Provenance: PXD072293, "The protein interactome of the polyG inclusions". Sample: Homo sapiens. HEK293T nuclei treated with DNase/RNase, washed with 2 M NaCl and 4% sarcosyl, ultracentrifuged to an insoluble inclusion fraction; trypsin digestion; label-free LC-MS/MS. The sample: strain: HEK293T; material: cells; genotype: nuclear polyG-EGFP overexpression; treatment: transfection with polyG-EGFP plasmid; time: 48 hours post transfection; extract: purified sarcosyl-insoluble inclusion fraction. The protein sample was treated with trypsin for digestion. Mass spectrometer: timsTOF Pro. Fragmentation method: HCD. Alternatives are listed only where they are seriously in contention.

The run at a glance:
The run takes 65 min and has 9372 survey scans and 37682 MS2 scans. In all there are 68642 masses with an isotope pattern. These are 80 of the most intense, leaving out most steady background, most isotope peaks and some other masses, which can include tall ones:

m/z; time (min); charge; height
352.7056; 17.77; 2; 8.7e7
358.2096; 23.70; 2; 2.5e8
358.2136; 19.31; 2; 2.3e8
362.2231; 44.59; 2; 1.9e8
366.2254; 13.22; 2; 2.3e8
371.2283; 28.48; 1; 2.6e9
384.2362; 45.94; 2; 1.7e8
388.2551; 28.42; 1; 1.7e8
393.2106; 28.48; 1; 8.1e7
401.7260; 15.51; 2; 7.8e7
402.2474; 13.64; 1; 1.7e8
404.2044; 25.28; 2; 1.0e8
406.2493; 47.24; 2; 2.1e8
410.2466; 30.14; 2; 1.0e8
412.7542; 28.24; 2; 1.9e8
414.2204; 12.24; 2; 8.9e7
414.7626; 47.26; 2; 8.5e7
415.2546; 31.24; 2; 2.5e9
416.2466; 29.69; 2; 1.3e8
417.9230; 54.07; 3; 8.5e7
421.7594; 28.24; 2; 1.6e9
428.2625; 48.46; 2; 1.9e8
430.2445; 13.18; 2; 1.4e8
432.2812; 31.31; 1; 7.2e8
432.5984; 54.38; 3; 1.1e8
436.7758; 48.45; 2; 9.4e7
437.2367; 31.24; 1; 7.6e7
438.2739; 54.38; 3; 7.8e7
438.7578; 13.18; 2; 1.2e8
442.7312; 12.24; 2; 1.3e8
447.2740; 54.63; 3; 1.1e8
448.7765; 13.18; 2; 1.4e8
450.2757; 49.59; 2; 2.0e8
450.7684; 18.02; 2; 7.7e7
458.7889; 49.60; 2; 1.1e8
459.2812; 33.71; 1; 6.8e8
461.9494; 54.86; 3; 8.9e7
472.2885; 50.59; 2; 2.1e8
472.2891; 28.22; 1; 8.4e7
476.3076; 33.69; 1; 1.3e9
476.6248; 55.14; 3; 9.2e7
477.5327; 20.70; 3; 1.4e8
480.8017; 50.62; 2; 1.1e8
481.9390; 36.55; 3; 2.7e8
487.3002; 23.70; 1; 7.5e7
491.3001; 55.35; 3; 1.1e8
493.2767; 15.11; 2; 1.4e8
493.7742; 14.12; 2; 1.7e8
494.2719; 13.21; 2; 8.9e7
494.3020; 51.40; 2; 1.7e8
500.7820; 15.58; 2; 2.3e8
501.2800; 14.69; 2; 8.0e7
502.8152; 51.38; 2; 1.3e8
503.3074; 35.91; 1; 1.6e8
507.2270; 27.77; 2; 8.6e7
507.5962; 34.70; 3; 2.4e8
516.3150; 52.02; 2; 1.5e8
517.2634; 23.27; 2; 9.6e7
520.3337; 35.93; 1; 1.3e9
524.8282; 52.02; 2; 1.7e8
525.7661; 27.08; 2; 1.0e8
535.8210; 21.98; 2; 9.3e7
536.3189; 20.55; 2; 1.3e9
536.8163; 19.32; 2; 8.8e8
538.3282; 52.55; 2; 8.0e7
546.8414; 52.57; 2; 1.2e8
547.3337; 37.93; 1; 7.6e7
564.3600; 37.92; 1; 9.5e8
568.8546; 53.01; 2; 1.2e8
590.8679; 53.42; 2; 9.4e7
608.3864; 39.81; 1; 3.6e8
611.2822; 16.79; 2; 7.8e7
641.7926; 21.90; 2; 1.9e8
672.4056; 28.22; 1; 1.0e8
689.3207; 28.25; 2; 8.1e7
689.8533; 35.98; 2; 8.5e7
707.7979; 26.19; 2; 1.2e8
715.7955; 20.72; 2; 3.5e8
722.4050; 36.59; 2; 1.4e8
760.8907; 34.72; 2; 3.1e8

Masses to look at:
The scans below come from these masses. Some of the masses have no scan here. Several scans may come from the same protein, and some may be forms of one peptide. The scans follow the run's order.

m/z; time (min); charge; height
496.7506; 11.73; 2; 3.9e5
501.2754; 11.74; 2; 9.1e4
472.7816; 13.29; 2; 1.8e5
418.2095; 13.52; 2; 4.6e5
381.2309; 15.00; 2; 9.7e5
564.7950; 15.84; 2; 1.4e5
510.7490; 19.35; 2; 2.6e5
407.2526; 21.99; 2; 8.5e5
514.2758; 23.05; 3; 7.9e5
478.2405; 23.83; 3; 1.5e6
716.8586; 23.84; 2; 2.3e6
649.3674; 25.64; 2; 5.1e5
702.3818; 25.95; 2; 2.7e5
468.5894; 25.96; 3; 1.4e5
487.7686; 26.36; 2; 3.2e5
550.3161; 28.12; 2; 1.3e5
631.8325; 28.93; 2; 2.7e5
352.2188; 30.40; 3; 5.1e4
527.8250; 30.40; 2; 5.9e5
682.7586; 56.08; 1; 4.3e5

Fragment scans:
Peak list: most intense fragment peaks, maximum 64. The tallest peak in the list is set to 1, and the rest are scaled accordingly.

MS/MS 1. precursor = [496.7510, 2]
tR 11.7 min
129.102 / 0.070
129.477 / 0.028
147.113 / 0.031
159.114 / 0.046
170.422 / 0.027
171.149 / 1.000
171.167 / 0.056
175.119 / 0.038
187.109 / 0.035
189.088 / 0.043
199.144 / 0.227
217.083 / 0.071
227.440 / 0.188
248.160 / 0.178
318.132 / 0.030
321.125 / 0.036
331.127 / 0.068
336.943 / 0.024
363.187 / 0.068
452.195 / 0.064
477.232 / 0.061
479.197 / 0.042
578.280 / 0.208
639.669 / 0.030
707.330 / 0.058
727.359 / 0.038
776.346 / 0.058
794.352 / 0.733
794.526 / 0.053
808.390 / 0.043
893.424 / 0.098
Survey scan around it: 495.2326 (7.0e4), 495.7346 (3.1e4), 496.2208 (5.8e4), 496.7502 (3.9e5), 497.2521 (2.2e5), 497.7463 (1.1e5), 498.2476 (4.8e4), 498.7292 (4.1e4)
Ions assigned:
129.102	y1-H2O
147.113	y1
159.114	internal-VS-CO
171.149	a2
187.109	internal-VS
189.088	internal-SE-CO
199.144	b2
217.083	internal-SE
248.160	y2
318.132	internal-SET
331.127	internal-TND
363.187	y3
477.232	y4
578.280	y5
707.330	y6
776.346	y7-H2O
794.352	y7
893.424	y8
Proposed peptide: VVSETNDTK (confidence 99%)
Source protein: Keratin, type I cytoskeletal 18 (KRT18, P05783) (or a close relative)

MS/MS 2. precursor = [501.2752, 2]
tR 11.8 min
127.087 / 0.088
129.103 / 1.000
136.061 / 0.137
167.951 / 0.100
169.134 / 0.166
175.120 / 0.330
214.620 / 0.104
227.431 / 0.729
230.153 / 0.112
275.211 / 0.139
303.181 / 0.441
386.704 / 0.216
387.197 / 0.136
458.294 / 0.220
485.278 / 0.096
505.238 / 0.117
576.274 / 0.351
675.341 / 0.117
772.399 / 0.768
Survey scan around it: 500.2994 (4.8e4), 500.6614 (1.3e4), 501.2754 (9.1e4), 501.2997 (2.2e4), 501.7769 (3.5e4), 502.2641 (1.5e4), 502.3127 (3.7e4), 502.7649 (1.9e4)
Ions assigned:
175.120	y1
230.153	b2
303.181	y2
386.704	y7^2
505.238	y4
576.274	y5
675.341	y6
772.399	y7
Proposed peptide: KTPVASDQR (confidence 99%)
Source protein: Proliferation marker protein Ki-67 (MKI67, P46013)

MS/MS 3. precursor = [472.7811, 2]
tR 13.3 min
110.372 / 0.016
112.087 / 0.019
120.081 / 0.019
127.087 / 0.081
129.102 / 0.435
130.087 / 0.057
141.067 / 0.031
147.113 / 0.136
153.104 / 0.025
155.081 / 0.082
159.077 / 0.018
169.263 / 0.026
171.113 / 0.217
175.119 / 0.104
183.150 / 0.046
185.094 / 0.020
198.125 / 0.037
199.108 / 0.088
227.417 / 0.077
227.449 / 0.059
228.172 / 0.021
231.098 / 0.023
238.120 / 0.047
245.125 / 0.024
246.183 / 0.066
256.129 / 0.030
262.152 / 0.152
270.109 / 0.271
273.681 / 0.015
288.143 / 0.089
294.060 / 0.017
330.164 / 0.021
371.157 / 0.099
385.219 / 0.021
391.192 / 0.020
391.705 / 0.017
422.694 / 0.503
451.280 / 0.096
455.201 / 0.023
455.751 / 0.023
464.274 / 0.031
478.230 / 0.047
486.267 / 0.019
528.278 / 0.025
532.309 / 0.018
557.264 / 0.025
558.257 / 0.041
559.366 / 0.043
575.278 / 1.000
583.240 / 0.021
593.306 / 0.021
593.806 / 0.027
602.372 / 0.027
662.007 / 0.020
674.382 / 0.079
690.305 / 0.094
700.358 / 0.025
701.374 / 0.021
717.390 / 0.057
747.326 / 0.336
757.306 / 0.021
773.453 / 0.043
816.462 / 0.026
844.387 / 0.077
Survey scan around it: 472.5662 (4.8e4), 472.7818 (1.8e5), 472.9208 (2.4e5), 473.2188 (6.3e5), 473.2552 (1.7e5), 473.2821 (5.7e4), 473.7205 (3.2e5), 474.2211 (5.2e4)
Ions assigned:
129.102	y1-H2O
130.087	y1-NH3
147.113	y1
199.108	b4-NH3^2
228.172	b2
246.183	y2
256.129	b6-NH3^2
464.274	precursor-NH3^2
528.278	b6
602.372	y6
700.358	y7-NH3
717.390	y7
816.462	y8
Proposed peptide: KVDAGGK[+43.0058]VK (confidence 30%); else K[+43.0058]VDAGGKVK (confidence 10%)
Source protein: Large ribosomal subunit protein eL6 (RPL6, Q02878), if the peptide is right

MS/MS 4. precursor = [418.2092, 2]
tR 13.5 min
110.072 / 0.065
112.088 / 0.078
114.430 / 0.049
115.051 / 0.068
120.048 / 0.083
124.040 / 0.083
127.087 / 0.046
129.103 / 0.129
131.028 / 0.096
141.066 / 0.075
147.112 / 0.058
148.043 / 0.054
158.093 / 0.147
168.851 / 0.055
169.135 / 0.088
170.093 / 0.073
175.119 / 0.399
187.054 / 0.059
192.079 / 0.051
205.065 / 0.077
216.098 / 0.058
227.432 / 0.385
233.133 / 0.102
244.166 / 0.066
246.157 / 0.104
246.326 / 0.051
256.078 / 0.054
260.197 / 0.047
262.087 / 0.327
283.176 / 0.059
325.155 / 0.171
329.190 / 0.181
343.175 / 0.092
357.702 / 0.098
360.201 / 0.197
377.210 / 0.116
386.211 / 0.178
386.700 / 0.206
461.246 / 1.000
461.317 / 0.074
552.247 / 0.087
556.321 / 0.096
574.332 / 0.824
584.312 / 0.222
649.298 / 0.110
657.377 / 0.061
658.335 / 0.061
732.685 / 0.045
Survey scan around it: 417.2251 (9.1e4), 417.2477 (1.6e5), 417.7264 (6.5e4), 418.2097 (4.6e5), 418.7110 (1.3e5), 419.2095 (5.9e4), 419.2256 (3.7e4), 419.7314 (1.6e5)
Ions assigned:
112.088	imm R-NH3
115.051	b2
158.093	y1-NH3
175.119	y1
205.065	internal-GM[+15.9949]
216.098	internal-TN
246.157	y2
262.087	b3
343.175	y3-NH3
360.201	y3
386.211	precursor-CH4SO^2
461.246	y4
556.321	y5-H2O
574.332	y5
Proposed peptide: GGM[+15.9949]LTNAR (confidence 99%)
Source protein: Small ribosomal subunit protein uS2m (MRPS2, Q9Y399)

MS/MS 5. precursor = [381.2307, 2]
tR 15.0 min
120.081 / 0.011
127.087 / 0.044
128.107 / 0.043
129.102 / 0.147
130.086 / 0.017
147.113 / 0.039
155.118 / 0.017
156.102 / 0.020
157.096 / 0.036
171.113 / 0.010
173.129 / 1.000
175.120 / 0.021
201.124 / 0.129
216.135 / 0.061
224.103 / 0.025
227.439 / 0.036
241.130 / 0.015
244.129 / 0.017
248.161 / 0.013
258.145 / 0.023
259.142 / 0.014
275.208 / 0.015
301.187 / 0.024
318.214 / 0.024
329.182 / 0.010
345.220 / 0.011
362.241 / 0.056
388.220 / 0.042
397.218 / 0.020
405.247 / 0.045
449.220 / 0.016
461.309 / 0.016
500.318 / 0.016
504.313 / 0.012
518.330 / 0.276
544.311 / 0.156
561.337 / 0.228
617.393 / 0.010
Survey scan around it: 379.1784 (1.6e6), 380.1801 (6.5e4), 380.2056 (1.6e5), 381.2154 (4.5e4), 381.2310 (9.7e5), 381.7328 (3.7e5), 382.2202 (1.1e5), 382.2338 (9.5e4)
Ions assigned:
129.102	y1-H2O
130.086	y1-NH3
147.113	y1
157.096	internal-VG
173.129	a2
201.124	b2
241.130	internal-SK[+43.0058]-H2O
244.129	internal-GVS
258.145	b3
259.142	internal-SK[+43.0058]
301.187	y2-NH3
318.214	y2
388.220	y3-NH3
405.247	y3
504.313	y4
544.311	y5-NH3
561.337	y5
Proposed peptide: TVGVSK[+43.0058]K (confidence 90%)
Source protein: Small ribosomal subunit protein uS13 (RPS18, P62269)

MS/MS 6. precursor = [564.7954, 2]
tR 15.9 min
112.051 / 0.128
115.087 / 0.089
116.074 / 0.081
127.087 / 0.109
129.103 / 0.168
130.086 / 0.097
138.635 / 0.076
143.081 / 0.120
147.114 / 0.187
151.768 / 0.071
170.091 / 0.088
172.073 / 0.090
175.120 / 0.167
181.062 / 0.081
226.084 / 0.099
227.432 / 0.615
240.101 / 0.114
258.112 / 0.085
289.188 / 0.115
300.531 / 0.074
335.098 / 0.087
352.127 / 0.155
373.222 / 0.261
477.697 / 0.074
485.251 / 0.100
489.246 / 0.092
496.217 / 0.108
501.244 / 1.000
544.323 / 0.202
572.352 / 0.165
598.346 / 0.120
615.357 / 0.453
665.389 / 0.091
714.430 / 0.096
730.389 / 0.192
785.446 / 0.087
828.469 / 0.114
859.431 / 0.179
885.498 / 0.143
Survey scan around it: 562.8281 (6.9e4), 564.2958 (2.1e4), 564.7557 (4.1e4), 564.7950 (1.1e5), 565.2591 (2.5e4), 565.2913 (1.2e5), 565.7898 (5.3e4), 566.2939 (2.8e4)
Ions assigned:
175.120	y1
226.084	b2-H2O
373.222	y3
496.217	b5-H2O
544.323	y4
615.357	y5
714.430	y6
828.469	y7
885.498	y8
Proposed peptide: ENGNVAK[+43.0058]TPR (confidence 90%)
Source protein: Proliferation marker protein Ki-67 (MKI67, P46013)

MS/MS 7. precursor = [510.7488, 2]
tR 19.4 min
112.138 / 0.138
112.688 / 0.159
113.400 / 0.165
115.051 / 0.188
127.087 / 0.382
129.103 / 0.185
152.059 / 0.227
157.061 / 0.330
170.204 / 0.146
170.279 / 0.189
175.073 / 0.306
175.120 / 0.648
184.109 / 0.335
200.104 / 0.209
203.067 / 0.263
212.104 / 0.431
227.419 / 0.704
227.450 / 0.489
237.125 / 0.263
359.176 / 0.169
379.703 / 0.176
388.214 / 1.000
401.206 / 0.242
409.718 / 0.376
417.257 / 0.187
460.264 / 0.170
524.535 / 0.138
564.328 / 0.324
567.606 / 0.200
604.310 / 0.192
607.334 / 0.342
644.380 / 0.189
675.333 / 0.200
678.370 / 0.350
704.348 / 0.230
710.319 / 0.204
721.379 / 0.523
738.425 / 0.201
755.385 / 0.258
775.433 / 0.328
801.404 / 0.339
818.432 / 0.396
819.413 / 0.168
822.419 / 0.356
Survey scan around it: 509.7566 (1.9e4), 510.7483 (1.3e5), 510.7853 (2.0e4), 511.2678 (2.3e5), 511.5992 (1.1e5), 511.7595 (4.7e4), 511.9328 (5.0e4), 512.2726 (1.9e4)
Ions assigned:
175.073	a2
175.120	y1
203.067	b2
359.176	internal-PNF
401.206	y6-NH3^2
409.718	y6^2
460.264	y3
607.334	y4
704.348	y5-NH3
721.379	y5
801.404	y6-NH3
818.432	y6
Proposed peptide: SDPNFK[+43.0058]NR (confidence 85%)
Source protein: Mitochondrial import receptor subunit TOM20 homolog (TOMM20, Q15388)

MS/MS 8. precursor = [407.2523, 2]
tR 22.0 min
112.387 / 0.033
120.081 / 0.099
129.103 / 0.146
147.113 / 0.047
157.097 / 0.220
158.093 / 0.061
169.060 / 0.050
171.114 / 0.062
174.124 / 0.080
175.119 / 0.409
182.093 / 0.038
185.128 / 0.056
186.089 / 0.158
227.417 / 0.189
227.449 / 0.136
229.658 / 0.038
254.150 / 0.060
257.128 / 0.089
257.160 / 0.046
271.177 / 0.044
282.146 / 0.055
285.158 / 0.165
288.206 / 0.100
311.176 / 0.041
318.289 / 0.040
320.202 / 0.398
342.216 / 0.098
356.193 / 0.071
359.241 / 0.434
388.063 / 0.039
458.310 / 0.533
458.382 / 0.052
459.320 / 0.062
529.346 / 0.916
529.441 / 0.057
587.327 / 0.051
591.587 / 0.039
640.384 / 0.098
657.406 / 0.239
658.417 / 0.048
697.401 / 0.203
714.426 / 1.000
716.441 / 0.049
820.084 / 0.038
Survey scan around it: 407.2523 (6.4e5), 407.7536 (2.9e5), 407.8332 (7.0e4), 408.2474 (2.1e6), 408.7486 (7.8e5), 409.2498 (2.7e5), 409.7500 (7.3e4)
Ions assigned:
129.103	a2
157.097	b2
158.093	y1-NH3
171.114	internal-AV
175.119	y1
185.128	internal-AL
186.089	internal-GQ
229.658	y4^2
257.160	a3
271.177	y2-NH3
285.158	b3
288.206	y2
342.216	y3-NH3
356.193	b4
359.241	y3
458.310	y4
529.346	y5
640.384	y6-NH3
657.406	y6
697.401	y7-NH3
714.426	y7
Proposed peptide: VGQAVALR (confidence 99%)
Source protein: C-terminal-binding protein 1 (CTBP1, Q13363)

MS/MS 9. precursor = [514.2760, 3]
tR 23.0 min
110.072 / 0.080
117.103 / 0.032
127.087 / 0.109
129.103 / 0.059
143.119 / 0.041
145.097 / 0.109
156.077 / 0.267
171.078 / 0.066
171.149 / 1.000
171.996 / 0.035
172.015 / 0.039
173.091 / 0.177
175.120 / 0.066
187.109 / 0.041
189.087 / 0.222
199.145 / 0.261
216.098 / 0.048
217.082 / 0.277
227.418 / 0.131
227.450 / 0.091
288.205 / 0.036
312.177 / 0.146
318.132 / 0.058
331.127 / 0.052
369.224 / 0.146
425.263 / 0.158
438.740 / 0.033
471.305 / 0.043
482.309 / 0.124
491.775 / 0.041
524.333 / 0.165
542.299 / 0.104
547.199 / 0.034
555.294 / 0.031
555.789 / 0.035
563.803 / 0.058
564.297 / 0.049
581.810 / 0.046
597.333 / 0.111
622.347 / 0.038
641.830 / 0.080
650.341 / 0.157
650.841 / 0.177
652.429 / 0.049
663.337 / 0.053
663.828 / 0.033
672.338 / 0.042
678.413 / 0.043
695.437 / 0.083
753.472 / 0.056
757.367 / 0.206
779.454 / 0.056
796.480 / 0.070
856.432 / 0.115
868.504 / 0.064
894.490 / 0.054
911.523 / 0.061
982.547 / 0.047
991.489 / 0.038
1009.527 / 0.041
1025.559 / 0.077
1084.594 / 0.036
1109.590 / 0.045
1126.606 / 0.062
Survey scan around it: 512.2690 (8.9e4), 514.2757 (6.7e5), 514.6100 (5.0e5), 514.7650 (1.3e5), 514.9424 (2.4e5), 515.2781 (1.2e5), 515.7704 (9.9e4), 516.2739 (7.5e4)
Ions assigned:
110.072	imm H
156.077	y1
171.149	a2
187.109	internal-VS
189.087	internal-SE-CO
199.145	b2
216.098	internal-TN
217.082	internal-SE
312.177	y2
318.132	internal-SET
331.127	internal-TND
425.263	y3
524.333	y4
555.294	y9-NH3^2
563.803	y9^2
663.337	y11-NH3^2
678.413	y5-NH3
695.437	y5
779.454	y6-NH3
796.480	y6
894.490	y7-NH3
911.523	y7
1025.559	y8
1109.590	y9-NH3
1126.606	y9
Proposed peptide: VVSETNDTK[+43.0058]VLRH (confidence 35%); else [+43.0058]-VVSETNDTKVLRH (confidence 35%)
Source protein: Keratin, type I cytoskeletal 18 (KRT18, P05783) (or a close relative), if the peptide is right

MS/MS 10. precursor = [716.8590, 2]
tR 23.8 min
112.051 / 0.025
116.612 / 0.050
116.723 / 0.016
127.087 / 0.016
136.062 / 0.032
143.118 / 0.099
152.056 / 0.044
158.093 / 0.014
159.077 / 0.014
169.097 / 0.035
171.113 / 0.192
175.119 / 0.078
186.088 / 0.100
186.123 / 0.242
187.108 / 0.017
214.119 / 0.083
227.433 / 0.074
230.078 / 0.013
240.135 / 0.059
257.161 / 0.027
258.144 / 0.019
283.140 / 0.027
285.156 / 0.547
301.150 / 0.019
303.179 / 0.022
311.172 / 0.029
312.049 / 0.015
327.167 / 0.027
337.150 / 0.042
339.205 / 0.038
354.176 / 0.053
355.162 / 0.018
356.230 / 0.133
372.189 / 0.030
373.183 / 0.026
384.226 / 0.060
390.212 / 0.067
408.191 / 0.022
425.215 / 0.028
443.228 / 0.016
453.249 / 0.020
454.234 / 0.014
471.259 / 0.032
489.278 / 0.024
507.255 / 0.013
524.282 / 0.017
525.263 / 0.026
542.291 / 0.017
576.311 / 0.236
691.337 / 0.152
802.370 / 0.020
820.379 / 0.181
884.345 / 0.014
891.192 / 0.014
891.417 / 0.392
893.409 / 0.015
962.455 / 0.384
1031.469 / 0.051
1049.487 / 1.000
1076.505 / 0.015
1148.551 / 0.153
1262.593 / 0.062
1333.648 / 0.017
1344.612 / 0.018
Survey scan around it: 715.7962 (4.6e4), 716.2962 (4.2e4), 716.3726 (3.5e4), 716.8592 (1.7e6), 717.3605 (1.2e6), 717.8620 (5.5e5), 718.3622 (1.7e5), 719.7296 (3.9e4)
Ions assigned:
143.118	a2
158.093	y1-NH3
159.077	internal-SA
169.097	internal-VS-H2O
171.113	b2
175.119	y1
186.088	internal-AN
186.123	internal-NV-CO
187.108	internal-VS
214.119	internal-NV
240.135	internal-VSA-H2O
257.161	a3
258.144	internal-VSA
283.140	internal-NVS-H2O
285.156	b3
301.150	internal-NVS
303.179	y2
356.230	a4
372.189	internal-ANVS
373.183	y3-NH3
384.226	b4
390.212	y3
453.249	b5-H2O
454.234	b5-NH3
471.259	b5
489.278	y4
524.282	b6-H2O
525.263	b6-NH3
542.291	b6
576.311	y5
691.337	y6
802.370	y7-H2O
820.379	y7
891.417	y8
962.455	y9
1031.469	y10-H2O
1049.487	y10
1148.551	y11
1262.593	y12
1333.648	y13
Proposed peptide: VANVSAAEDSVSQR (confidence 99%)
Source protein: Probable ATP-dependent RNA helicase DDX56 (DDX56, Q9NY93)

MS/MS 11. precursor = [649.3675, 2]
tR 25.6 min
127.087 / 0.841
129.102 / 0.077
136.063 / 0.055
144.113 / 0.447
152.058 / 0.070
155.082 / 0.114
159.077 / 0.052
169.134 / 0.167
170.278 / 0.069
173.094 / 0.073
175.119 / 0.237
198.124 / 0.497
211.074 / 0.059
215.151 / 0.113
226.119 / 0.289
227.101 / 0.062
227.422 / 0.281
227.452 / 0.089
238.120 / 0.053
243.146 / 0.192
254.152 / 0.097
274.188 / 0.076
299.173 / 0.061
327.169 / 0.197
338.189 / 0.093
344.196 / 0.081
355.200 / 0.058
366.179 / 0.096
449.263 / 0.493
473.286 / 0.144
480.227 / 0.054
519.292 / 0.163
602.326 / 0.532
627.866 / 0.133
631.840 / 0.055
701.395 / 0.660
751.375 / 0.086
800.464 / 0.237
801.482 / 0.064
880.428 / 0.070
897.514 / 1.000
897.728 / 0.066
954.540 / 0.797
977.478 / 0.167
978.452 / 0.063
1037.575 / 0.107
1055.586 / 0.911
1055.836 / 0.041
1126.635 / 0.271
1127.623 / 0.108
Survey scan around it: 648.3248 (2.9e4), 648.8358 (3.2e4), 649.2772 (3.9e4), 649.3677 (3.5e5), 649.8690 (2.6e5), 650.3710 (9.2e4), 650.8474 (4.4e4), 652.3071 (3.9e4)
Ions assigned:
127.087	internal-GP-CO
144.113	a1
155.082	internal-GP
159.077	internal-TG
173.094	internal-AT
175.119	y1
215.151	a2
226.119	b2-NH3
243.146	b2
254.152	internal-GPV
274.188	y2
299.173	b6^2
327.169	b3-NH3
344.196	b3
355.200	internal-TGPV
449.263	y8^2
473.286	y4
519.292	y10-H2O^2
602.326	y5
701.395	y6
800.464	y7
897.514	y8
954.540	y9
1037.575	y10-H2O
1055.586	y10
1126.635	y11
Proposed peptide: K[+43.0058]ATGPVVEQAVR (confidence 85%); else [+43.0058]-KATGPVVEQAVR (confidence 5%)
Source protein: Probable ATP-dependent RNA helicase DDX56 (DDX56, Q9NY93)

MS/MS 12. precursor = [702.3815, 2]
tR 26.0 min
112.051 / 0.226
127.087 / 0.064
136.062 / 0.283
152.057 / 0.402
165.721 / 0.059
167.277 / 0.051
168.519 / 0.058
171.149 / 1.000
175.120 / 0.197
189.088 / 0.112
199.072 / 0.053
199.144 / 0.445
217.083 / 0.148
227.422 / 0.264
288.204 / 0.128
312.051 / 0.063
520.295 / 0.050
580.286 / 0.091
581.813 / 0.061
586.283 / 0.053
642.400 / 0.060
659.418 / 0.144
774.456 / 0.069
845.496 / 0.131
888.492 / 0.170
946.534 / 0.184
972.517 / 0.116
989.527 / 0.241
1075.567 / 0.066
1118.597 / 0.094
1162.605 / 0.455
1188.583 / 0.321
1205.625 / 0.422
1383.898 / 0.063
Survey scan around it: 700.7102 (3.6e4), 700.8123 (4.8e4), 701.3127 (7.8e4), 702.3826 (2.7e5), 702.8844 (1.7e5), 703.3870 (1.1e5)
Against scan 1, the neutral mass is about 411.26 Da heavier. Shared peaks include that scan's b2. Shifted by that mass: scan 1's y2 to 659.418 (y5 here), y3 to 774.456 (y6 here), y4 to 888.492 (y7 here), y5 to 989.527 (y8 here), y6 to 1118.597 (y9 here).
Ions assigned:
171.149	a2
175.120	y1
189.088	internal-SE-CO
199.072	internal-SE-H2O
199.144	b2
217.083	internal-SE
288.204	y2
642.400	y5-NH3
659.418	y5
774.456	y6
888.492	y7
972.517	y8-NH3
989.527	y8
1118.597	y9
1188.583	y10-NH3
1205.625	y10
Proposed peptide: VVSETNDTK[+43.0058]VLR (confidence 90%)
Source protein: Keratin, type I cytoskeletal 18 (KRT18, P05783) (or a close relative)

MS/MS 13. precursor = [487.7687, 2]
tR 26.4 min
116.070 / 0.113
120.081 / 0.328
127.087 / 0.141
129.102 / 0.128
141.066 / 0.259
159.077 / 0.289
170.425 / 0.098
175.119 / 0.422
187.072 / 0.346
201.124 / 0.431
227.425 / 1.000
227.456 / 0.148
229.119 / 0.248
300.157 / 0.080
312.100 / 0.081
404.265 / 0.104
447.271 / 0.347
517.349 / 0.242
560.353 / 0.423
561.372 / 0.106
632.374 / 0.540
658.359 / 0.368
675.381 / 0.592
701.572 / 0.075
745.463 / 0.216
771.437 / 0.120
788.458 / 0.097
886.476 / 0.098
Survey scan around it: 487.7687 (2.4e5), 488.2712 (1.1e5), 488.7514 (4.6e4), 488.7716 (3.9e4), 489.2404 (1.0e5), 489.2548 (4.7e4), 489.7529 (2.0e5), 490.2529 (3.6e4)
Ions assigned:
159.077	a2
175.119	y1
187.072	b2
201.124	internal-DI-CO
229.119	internal-DI
300.157	b3
447.271	y3
560.353	y4
658.359	y5-NH3
675.381	y5
771.437	y6-NH3
Proposed peptide: ADIDLTK[+43.0058]R (confidence 85%)
Source protein: Small ribosomal subunit protein uS13 (RPS18, P62269) (or a close relative)

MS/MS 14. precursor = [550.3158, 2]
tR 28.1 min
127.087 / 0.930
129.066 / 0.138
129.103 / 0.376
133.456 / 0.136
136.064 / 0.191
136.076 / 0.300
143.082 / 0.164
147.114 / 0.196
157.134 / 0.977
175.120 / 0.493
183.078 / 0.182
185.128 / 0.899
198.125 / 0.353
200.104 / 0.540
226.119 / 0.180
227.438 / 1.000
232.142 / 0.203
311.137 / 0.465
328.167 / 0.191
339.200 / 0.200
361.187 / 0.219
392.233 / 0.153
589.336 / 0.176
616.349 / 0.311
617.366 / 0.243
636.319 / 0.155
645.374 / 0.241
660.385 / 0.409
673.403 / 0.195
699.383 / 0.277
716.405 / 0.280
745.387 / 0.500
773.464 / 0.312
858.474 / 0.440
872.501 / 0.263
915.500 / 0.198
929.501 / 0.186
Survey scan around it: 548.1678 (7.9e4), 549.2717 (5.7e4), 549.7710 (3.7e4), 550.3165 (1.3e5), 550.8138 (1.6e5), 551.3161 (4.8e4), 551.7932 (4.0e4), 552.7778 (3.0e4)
Ions assigned:
157.134	a2
175.120	y1
185.128	b2
232.142	y2
361.187	y3
645.374	y5
699.383	y6-NH3
716.405	y6
915.500	y8
Proposed peptide: ALAQALK[+43.0058]EGR (confidence 90%)
Source protein: C-terminal-binding protein 1 (CTBP1, Q13363) (or a close relative)

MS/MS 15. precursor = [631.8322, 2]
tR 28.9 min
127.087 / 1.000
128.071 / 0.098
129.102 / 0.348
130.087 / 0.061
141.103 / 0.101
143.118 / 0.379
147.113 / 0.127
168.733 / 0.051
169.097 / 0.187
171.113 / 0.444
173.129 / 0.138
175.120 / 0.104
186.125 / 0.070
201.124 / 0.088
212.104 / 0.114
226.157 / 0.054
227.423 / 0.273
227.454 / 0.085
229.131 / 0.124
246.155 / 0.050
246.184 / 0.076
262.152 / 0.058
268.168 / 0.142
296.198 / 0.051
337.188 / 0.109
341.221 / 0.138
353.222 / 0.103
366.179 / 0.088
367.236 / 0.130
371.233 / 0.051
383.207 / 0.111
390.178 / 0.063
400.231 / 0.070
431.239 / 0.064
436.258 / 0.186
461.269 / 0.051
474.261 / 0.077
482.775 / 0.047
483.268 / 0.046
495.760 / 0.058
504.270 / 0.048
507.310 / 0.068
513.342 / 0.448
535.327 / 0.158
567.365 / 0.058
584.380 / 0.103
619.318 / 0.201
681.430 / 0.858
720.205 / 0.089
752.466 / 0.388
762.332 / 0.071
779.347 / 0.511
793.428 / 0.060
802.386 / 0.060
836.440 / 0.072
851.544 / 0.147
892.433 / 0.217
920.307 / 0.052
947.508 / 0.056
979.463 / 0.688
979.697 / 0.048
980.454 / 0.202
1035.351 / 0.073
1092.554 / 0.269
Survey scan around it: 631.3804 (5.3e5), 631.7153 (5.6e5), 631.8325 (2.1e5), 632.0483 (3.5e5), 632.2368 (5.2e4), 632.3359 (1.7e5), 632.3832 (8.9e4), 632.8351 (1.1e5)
Ions assigned:
143.118	a2
171.113	b2
175.120	y1
262.152	y2
353.222	b4-H2O
371.233	b4
390.178	y6^2
619.318	y5
762.332	y6-NH3
779.347	y6
892.433	y7
979.463	y8
1092.554	y9
Proposed peptide: AVLSLC[+57.0215]QQTSR (confidence 99%)
Source protein: Leucine-rich repeat protein 1 (LRR1, Q96L50)

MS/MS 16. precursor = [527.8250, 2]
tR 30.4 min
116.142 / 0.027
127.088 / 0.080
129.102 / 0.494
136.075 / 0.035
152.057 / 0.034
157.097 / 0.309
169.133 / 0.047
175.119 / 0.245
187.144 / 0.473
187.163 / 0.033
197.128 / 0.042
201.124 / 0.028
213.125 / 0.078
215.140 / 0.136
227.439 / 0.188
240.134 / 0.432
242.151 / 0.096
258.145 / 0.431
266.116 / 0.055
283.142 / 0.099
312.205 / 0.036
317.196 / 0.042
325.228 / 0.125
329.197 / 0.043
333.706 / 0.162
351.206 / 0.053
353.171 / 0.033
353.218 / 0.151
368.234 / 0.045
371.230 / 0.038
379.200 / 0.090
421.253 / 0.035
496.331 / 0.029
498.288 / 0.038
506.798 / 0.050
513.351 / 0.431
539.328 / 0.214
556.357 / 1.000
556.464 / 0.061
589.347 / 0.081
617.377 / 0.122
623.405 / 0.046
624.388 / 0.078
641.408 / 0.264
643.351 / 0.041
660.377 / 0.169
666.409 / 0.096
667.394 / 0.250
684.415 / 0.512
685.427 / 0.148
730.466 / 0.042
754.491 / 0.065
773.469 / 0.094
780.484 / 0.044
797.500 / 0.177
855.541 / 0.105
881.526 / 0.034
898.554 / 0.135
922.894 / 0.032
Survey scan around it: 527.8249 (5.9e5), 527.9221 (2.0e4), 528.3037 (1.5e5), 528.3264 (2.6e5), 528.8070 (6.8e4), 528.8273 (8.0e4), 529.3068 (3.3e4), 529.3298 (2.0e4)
Ions assigned:
129.102	a2
157.097	b2
175.119	y1
187.144	internal-TI-CO
197.128	internal-TI-H2O
201.124	internal-VT
215.140	internal-TI
240.134	b3-H2O
242.151	internal-IQ
258.145	b3
329.197	y2-NH3
353.218	b4-H2O
371.230	b4
539.328	y4-NH3
556.357	y4
667.394	y5-NH3
684.415	y5
797.500	y6
881.526	y7-NH3
898.554	y7
Proposed peptide: GVTIQPLK[+43.0058]R (confidence 90%)
Source protein: Large ribosomal subunit protein uL15m (MRPL15, Q9P015)

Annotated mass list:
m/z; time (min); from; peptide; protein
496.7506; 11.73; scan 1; VVSETNDTK; KRT18 (or a close relative)
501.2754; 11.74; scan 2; KTPVASDQR; MKI67
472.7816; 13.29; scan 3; KVDAGGK[+43.0058]VK (only a guess); RPL6, if the peptide is right
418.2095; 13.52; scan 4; GGM[+15.9949]LTNAR; MRPS2
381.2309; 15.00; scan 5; TVGVSK[+43.0058]K; RPS18
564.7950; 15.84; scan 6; ENGNVAK[+43.0058]TPR; MKI67
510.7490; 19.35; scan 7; SDPNFK[+43.0058]NR; TOMM20
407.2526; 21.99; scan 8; VGQAVALR; CTBP1
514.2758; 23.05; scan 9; VVSETNDTK[+43.0058]VLRH (only a guess); KRT18 (or a close relative), if the peptide is right
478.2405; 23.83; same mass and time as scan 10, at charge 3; VANVSAAEDSVSQR; DDX56
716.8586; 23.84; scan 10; VANVSAAEDSVSQR; DDX56
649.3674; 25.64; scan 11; K[+43.0058]ATGPVVEQAVR (site uncertain); DDX56
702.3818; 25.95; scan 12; VVSETNDTK[+43.0058]VLR; KRT18 (or a close relative)
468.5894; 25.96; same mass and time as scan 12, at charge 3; VVSETNDTK[+43.0058]VLR; KRT18 (or a close relative)
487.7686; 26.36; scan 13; ADIDLTK[+43.0058]R; RPS18 (or a close relative)
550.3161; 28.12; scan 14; ALAQALK[+43.0058]EGR; CTBP1 (or a close relative)
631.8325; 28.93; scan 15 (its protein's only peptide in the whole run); AVLSLC[+57.0215]QQTSR; LRR1 (rests on one peptide)
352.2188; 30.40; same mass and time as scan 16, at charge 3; GVTIQPLK[+43.0058]R; MRPL15
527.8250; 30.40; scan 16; GVTIQPLK[+43.0058]R; MRPL15
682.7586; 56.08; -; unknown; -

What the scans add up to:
- Scans 1 and 12: 2 peptides of Keratin, type I cytoskeletal 18 (KRT18, P05783). These scans cover residues 418-429 of its 430 residues. Scan 9 may belong here too.
- Scans 2 and 6: 2 peptides of Proliferation marker protein Ki-67 (MKI67, P46013). These scans cover residues 587-595 and 837-846 of its 3256 residues.
- Scans 5 and 13: 2 peptides of Small ribosomal subunit protein uS13 (RPS18, P62269). These scans cover residues 48-55 and 145-151 of its 152 residues. 1 of the peptides could also come from a close relative.
- Scans 8 and 14: 2 peptides of C-terminal-binding protein 1 (CTBP1, Q13363). These scans cover residues 185-192 and 274-283 of its 440 residues. 1 of the peptides could also come from a close relative.
- Scans 10 and 11: 2 peptides of Probable ATP-dependent RNA helicase DDX56 (DDX56, Q9NY93). These scans cover residues 73-84 and 115-128 of its 547 residues.